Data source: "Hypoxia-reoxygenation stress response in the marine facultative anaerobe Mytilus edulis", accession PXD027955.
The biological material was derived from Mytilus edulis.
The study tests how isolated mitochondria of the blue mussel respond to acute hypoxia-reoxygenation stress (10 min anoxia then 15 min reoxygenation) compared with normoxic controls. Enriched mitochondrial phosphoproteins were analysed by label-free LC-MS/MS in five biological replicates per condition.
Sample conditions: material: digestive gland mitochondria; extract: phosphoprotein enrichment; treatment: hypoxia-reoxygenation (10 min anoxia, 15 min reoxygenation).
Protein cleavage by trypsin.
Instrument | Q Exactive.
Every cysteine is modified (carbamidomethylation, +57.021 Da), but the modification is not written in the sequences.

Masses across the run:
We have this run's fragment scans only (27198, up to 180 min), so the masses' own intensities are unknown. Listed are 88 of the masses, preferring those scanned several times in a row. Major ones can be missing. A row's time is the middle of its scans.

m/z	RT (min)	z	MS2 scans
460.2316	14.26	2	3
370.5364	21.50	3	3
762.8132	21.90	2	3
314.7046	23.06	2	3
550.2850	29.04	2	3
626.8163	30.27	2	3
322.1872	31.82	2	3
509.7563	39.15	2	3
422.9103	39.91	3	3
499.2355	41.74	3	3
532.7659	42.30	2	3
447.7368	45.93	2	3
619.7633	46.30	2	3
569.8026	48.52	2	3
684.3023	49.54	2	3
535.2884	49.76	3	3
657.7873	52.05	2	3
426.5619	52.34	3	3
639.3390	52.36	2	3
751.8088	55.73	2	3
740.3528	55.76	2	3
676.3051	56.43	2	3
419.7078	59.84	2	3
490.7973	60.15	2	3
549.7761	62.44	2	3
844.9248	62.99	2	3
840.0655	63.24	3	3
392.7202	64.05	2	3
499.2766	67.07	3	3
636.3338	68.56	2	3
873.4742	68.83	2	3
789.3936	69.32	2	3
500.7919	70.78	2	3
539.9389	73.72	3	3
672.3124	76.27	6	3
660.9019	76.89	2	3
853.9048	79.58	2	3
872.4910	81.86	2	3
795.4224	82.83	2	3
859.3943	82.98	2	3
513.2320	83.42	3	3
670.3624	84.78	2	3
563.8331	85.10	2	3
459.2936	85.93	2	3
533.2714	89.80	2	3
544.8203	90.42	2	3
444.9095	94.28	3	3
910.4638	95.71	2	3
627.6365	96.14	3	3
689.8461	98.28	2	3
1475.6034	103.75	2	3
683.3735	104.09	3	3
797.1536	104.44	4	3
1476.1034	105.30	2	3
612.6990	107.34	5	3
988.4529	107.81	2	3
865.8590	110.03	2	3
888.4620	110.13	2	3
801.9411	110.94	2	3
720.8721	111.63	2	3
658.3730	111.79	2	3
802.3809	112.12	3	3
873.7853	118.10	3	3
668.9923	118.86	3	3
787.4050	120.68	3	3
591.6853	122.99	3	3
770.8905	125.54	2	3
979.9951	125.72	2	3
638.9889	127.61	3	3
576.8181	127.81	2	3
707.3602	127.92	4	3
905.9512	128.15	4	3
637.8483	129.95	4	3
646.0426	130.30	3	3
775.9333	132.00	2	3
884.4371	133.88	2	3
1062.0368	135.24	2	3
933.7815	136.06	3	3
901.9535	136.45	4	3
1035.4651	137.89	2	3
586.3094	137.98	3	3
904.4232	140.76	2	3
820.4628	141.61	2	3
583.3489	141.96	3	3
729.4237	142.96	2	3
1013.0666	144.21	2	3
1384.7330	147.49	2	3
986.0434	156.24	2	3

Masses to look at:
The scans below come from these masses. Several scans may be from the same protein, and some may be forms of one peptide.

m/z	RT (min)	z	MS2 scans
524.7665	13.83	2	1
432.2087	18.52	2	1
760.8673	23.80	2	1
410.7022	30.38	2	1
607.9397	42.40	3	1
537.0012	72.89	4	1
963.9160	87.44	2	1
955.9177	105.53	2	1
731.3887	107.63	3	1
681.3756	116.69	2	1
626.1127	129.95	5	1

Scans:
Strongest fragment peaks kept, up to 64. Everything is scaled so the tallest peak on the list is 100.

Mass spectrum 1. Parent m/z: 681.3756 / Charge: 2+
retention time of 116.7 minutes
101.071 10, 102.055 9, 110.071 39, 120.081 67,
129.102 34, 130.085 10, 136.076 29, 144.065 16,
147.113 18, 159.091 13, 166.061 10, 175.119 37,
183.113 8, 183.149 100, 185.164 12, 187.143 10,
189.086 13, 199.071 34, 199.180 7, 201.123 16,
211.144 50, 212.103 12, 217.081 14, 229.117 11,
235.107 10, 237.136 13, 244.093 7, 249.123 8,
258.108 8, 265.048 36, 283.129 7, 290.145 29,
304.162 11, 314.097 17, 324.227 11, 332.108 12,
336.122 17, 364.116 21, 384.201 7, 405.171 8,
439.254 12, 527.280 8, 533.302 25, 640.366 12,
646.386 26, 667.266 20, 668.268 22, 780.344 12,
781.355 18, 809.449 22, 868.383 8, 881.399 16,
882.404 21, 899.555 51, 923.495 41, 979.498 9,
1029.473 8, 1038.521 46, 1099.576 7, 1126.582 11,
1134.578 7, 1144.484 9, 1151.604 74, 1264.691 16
Proposed peptide: PILDNYISALSR (high, 99%)
Peak assignments:
* 175.119 = y1
* 533.302 = y5
* 646.386 = y6
* 809.449 = y7
* 923.495 = y8
* 1038.521 = y9
* 1151.604 = y10
* 1264.691 = y11
* 211.144 = b2
* 324.227 = b3
* 439.254 = b4
* 1134.578 = y10-NH3
* 183.149 = a2
* 136.076 = imm Y

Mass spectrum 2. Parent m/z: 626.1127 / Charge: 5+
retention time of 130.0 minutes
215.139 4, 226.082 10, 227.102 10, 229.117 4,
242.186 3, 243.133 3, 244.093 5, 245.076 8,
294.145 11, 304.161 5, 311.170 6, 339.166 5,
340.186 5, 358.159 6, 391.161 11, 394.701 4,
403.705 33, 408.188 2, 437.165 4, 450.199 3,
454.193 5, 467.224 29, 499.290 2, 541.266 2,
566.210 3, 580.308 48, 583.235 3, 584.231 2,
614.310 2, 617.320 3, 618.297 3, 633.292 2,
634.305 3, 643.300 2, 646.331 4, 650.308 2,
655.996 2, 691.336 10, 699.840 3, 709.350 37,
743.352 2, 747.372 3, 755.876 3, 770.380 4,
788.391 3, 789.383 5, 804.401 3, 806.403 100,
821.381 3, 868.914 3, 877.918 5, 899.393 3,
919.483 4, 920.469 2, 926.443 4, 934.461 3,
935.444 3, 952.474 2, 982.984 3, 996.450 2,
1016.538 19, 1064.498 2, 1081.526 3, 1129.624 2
Proposed peptide: ENLDELKQELEM[+15.9949]DEHKIPLPELYER (fairly high, 90%)
Peak assignments:
* 304.161 = y2
* 467.224 = y3
* 580.308 = y4
* 709.350 = y5
* 806.403 = y6
* 403.705 = y6^2+
* 919.483 = y7
* 1016.538 = y8
* 1129.624 = y9
* 244.093 = b2
* 450.199 = y3-NH3
* 691.336 = y5-H2O
* 788.391 = y6-H2O
* 789.383 = y6-NH3
* 394.701 = y6-H2O^2+
* 226.082 = b2-H2O
* 339.166 = b3-H2O
* 454.193 = b4-H2O
* 583.235 = b5-H2O
* 952.474 = b8-H2O
* 541.266 = b9-H2O^2+
* 215.139 = internal EL-CO
* 227.102 = internal PE
* 229.117 = internal LD
* 242.186 = internal LK
* 243.133 = internal EL
* 245.076 = internal DE
* 340.186 = internal LPE
* 358.159 = internal LDE
* 499.290 = internal ELKQ

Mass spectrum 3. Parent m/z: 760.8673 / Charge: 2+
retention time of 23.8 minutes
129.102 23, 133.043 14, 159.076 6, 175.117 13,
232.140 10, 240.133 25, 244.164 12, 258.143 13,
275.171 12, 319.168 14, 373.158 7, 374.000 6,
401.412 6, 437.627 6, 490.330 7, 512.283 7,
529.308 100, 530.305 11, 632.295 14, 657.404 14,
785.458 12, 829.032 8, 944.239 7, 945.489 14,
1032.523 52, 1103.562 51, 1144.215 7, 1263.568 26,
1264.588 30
Proposed peptide: GSLCASCQKPISGR (high, 99%)
Peak assignments:
* 175.117 = y1
* 232.140 = y2
* 319.168 = y3
* 529.308 = y5
* 657.404 = y6
* 785.458 = y7
* 945.489 = y8
* 1032.523 = y9
* 1103.562 = y10
* 632.295 = y11^2+
* 258.143 = b3
* 512.283 = y5-NH3
* 240.133 = b3-H2O
* 159.076 = internal AS
* 133.043 = imm C(cam)

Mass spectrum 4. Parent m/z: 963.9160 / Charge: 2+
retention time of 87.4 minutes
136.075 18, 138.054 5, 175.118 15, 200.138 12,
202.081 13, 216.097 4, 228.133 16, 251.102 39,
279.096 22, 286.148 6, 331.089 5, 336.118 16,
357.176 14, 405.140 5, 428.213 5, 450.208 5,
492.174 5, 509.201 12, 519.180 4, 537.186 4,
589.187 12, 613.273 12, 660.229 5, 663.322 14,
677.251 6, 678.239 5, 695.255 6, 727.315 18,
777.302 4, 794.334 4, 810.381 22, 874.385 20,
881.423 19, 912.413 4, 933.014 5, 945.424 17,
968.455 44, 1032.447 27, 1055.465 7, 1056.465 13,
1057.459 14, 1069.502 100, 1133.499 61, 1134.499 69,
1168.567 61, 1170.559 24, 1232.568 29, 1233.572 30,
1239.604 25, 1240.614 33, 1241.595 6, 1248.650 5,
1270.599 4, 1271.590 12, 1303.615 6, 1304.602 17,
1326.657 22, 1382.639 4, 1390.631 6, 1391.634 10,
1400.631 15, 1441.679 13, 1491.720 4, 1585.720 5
Proposed peptide: DYGSNSAVTSAFNYM[+15.9949]QR (high, 99%)
Peak assignments:
* 175.118 = y1
* 450.208 = y3
* 613.273 = y4
* 727.315 = y5
* 874.385 = y6
* 945.424 = y7
* 1032.447 = y8
* 1133.499 = y9
* 1232.568 = y10
* 1303.615 = y11
* 1390.631 = y12
* 279.096 = b2
* 336.118 = b3
* 537.186 = b5
* 695.255 = b7
* 794.334 = b8
* 286.148 = y2-NH3
* 663.322 = y5-CH4SO
* 810.381 = y6-CH4SO
* 881.423 = y7-CH4SO
* 968.455 = y8-CH4SO
* 1069.502 = y9-CH4SO
* 1168.567 = y10-CH4SO
* 1239.604 = y11-CH4SO
* 405.140 = b4-H2O
* 519.180 = b5-H2O
* 677.251 = b7-H2O
* 678.239 = b7-NH3
* 777.302 = b8-NH3
* 251.102 = a2
* 136.075 = imm Y
* 1134.499 = y9 iso1
* 1233.572 = y10 iso1
* 1240.614 = y11-CH4SO iso1
Apparently also in the isolation window: NLEAVETLGSTSTICSDK, 2+, precursor 962.96. Ions: b2 228.133, b3 357.176, b4 428.213, y4 509.201, y10 1055.465

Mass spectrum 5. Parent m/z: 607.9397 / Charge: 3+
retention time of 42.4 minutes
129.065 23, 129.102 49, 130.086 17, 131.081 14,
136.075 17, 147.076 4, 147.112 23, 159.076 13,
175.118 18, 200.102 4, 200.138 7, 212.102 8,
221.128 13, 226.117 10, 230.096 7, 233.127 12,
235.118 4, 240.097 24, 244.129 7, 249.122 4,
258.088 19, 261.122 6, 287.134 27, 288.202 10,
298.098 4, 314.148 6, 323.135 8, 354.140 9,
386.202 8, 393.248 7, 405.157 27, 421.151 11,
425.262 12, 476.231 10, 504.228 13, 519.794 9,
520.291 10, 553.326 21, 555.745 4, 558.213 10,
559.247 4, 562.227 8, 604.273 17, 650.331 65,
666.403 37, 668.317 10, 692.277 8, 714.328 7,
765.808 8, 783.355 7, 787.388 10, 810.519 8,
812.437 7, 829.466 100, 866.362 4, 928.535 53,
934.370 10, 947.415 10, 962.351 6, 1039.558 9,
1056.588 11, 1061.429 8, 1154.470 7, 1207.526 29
Proposed peptide: EQNDKPYCHPCFVK (high, 99%)
Peak assignments:
* 147.112 = y1
* 393.248 = y3
* 650.331 = y5
* 787.388 = y6
* 947.415 = y7
* 555.745 = y8^2+
* 1207.526 = y9
* 604.273 = y9^2+
* 668.317 = y10^2+
* 129.102 = y1-H2O
* 130.086 = y1-NH3
* 240.097 = b2-H2O
* 354.140 = b3-H2O
* 1154.470 = b9-H2O
* 405.157 = internal PCF
* 421.151 = internal PYC
* 504.228 = internal PCFV
* 558.213 = internal PYCH
* 136.075 = imm Y

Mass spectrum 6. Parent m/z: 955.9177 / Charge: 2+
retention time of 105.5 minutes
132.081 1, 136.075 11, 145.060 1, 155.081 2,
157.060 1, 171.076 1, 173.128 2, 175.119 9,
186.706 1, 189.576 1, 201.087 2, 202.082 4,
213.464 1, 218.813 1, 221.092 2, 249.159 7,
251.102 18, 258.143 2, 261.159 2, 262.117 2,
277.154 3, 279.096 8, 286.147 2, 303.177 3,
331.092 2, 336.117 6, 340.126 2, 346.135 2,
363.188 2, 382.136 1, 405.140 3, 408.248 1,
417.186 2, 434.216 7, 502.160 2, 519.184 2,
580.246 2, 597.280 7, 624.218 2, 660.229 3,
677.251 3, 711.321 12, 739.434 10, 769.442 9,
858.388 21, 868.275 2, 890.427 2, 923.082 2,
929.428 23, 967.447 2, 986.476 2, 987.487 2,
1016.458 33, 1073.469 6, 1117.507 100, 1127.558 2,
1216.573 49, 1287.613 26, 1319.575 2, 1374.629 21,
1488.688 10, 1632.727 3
Against scan 4, this peptide measures about 16.00 Da lighter. Recurring here: that scan's b2, b3 and y1. Shifted by that mass: scan 4's y3 to 434.216, y4 to 597.280, y5 to 711.321, y6 to 858.388, y7 to 929.428.
Proposed peptide: DYGSNSAVTSAFNYMQR (high, 99%)
Peak assignments:
* 175.119 = y1
* 303.177 = y2
* 434.216 = y3
* 597.280 = y4
* 711.321 = y5
* 858.388 = y6
* 929.428 = y7
* 1016.458 = y8
* 1117.507 = y9
* 1216.573 = y10
* 1287.613 = y11
* 1374.629 = y12
* 1488.688 = y13
* 1632.727 = y15
* 279.096 = b2
* 336.117 = b3
* 624.218 = b6
* 286.147 = y2-NH3
* 417.186 = y3-NH3
* 580.246 = y4-NH3
* 405.140 = b4-H2O
* 519.184 = b5-H2O
* 677.251 = b7-H2O
* 251.102 = a2
* 145.060 = internal GS
* 202.082 = internal SN
* 221.092 = internal YG
* 258.143 = internal SAV
* 262.117 = internal FN
* 346.135 = internal GSNS
* 136.075 = imm Y

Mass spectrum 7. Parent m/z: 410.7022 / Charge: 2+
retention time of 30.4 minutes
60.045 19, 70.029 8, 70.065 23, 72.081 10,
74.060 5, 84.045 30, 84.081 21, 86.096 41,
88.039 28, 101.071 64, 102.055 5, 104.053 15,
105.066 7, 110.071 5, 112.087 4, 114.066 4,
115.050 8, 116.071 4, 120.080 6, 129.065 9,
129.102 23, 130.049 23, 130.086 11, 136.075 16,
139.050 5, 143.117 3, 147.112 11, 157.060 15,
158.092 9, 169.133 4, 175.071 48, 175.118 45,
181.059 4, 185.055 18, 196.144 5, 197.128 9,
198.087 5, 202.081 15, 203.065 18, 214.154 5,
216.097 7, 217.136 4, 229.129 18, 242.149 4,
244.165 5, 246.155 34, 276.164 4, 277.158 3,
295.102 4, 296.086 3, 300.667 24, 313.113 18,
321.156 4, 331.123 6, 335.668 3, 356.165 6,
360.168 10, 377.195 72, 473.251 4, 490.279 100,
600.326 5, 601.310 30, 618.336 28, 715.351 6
Proposed peptide: DSQLMAR (high, 99%)
Peak assignments:
* 175.118 = y1
* 246.155 = y2
* 377.195 = y3
* 490.279 = y4
* 618.336 = y5
* 203.065 = b2
* 331.123 = b3
* 158.092 = y1-NH3
* 229.129 = y2-NH3
* 360.168 = y3-NH3
* 473.251 = y4-NH3
* 601.310 = y5-NH3
* 185.055 = b2-H2O
* 313.113 = b3-H2O
* 88.039 = a1
* 175.071 = a2
* 198.087 = internal SQ-H2O
* 214.154 = internal QL-CO
* 216.097 = internal SQ
* 242.149 = internal QL
* 60.045 = imm S
* 84.045 = imm Q-NH3
* 86.096 = imm L/I
* 101.071 = imm Q
* 104.053 = imm M
* 112.087 = imm R-NH3

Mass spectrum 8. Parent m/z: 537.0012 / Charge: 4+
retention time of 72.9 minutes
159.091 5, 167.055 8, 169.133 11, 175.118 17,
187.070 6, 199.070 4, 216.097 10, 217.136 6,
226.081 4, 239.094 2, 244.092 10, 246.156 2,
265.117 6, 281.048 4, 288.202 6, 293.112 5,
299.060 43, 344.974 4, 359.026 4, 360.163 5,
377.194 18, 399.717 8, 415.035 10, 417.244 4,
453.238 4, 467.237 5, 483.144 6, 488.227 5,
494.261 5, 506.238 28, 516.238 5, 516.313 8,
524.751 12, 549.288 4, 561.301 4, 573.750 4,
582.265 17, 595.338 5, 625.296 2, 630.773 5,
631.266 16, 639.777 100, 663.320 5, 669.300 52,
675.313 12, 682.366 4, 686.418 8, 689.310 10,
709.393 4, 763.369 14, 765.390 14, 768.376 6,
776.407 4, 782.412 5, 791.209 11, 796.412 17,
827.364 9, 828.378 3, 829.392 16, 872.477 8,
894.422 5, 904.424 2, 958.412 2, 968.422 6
Proposed peptide: RPPLMSNHDDDVVYEMAR (high, 99%)
Peak assignments:
* 175.118 = y1
* 246.156 = y2
* 377.194 = y3
* 506.238 = y4
* 669.300 = y5
* 768.376 = y6
* 595.338 = b5
* 682.366 = b6
* 796.412 = b7
* 467.237 = b8^2+
* 524.751 = b9^2+
* 582.265 = b10^2+
* 639.777 = b11^2+
* 689.310 = b12^2+
* 488.227 = y4-H2O
* 516.238 = b9-NH3^2+
* 573.750 = b10-NH3^2+
* 630.773 = b11-H2O^2+
* 631.266 = b11-NH3^2+
* 265.117 = internal YE-CO
* 293.112 = internal YE
* 483.144 = internal HDDD

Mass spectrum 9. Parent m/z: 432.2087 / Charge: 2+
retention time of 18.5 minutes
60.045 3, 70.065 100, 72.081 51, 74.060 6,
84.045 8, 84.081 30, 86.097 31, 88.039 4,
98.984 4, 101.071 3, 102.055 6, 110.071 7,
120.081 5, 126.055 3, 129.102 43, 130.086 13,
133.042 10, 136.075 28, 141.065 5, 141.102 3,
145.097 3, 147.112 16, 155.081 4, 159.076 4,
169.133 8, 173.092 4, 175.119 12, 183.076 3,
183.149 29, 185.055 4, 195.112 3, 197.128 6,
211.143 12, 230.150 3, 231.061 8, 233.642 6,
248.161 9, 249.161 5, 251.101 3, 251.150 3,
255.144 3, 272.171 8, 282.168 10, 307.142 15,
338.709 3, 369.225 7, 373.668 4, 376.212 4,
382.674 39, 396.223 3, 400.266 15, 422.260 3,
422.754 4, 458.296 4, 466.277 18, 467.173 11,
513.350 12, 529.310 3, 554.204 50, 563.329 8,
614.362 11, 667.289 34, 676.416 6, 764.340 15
Proposed peptide: VPLSCCK (high, 99%)
Peak assignments:
* 147.112 = y1
* 307.142 = y2
* 467.173 = y3
* 554.204 = y4
* 667.289 = y5
* 764.340 = y6
* 382.674 = y6^2+
* 197.128 = b2
* 129.102 = y1-H2O
* 130.086 = y1-NH3
* 373.668 = y6-H2O^2+
* 169.133 = a2
* 183.149 = internal PL-CO
* 211.143 = internal PL
* 60.045 = imm S
* 70.065 = imm P
* 72.081 = imm V
* 84.081 = imm K-NH3
* 86.097 = imm L/I
* 133.042 = imm C(cam)

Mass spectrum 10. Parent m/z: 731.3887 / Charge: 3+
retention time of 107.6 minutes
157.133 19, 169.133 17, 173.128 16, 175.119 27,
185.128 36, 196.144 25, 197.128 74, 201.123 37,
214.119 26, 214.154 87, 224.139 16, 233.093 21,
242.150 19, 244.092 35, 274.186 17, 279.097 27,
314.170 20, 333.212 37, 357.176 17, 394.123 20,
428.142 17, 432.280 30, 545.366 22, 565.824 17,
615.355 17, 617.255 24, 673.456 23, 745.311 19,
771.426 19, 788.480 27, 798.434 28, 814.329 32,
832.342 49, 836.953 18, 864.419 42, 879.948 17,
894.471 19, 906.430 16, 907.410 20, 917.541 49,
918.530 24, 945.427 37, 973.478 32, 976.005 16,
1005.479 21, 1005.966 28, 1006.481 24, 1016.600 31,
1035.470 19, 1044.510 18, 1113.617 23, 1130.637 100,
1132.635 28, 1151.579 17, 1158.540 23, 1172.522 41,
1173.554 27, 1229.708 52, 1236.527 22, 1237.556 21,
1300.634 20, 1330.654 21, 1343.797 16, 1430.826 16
Proposed peptide: QIYDDQSLVNVEDKIVSVK (high, 99%)
Peak assignments:
* 333.212 = y3
* 432.280 = y4
* 545.366 = y5
* 673.456 = y6
* 788.480 = y7
* 917.541 = y8
* 1016.600 = y9
* 1130.637 = y10
* 565.824 = y10^2+
* 1229.708 = y11
* 615.355 = y11^2+
* 836.953 = y15^2+
* 894.471 = y16^2+
* 976.005 = y17^2+
* 242.150 = b2
* 1113.617 = y10-NH3
* 224.139 = b2-H2O
* 617.255 = b5-H2O
* 745.311 = b6-H2O
* 832.342 = b7-H2O
* 945.427 = b8-H2O
* 1044.510 = b9-H2O
* 1158.540 = b10-H2O
* 214.154 = a2
* 173.128 = internal SL-CO
* 201.123 = internal SL
* 214.119 = internal VN
* 244.092 = internal DQ
* 279.097 = internal YD
* 394.123 = internal YDD

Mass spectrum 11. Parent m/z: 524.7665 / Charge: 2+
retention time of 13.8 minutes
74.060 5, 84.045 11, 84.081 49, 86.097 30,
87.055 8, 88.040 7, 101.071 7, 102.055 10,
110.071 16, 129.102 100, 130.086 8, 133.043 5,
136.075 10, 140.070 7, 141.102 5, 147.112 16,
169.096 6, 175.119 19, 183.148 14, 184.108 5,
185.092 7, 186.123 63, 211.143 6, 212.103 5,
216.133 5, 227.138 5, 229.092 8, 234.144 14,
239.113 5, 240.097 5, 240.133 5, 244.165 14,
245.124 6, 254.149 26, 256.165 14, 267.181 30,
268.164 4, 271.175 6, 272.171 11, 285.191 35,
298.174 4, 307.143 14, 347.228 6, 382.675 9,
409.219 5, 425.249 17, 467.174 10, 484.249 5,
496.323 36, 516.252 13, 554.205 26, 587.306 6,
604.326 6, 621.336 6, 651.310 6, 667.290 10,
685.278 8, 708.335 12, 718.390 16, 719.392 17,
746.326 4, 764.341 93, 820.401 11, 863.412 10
Compared with scan 9, the neutral mass is about 185.12 Da heavier. The peaks in common include that scan's y1, y2, y3, y4, y5, y6 and y6^2+.
Proposed peptide: GKVPLSCCK (high, 99%)
Peak assignments:
* 147.112 = y1
* 307.143 = y2
* 467.174 = y3
* 554.205 = y4
* 667.290 = y5
* 764.341 = y6
* 382.675 = y6^2+
* 863.412 = y7
* 186.123 = b2
* 285.191 = b3
* 129.102 = y1-H2O
* 130.086 = y1-NH3
* 746.326 = y6-H2O
* 169.096 = b2-NH3
* 267.181 = b3-H2O
* 268.164 = b3-NH3
* 516.252 = parent-NH3^2+
* 298.174 = internal PLS
* 84.081 = imm K-NH3
* 86.097 = imm L/I
* 133.043 = imm C(cam)

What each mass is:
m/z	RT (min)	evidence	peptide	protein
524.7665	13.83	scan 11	GKVPLSCCK	Tetraspanin (A0A8S3RYR7)
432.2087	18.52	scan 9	VPLSCCK	Tetraspanin (A0A8S3RYR7)
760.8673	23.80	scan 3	GSLCASCQKPISGR	PXN (A0A8S3R120)
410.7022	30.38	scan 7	DSQLMAR	Tetraspanin (A0A8S3RYR7)
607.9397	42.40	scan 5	EQNDKPYCHPCFVK	PXN (A0A8S3R120)
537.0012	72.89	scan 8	RPPLMSNHDDDVVYEMAR	Tetraspanin (A0A8S3RYR7)
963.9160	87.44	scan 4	DYGSNSAVTSAFNYM[+15.9949]QR	Tetraspanin (A0A8S3RYR7)
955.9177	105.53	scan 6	DYGSNSAVTSAFNYMQR	Tetraspanin (A0A8S3RYR7)
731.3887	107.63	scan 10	QIYDDQSLVNVEDKIVSVK	Phosphoenolpyruvate phosphomutase (P56839)
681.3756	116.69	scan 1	PILDNYISALSR	PXN (A0A8S3R120)
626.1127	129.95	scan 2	ENLDELKQELEM[+15.9949]DEHKIPLPELYER	Sodium/potassium-transporting ATPase subunit alpha (A0A8S3QQF6)

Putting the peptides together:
- Scans 1, 3 and 5: 3 peptides of PXN (MEDL_15330, A0A8S3R120). These scans cover residues 313-324, 363-376 and 406-419 of its 422 residues.
- Scans 4, 6, 7, 8, 9 and 11: 5 peptides of Tetraspanin (MEDL_24028, A0A8S3RYR7). These scans cover residues 121-127, 132-148, 186-194 and 257-274 of its 293 residues.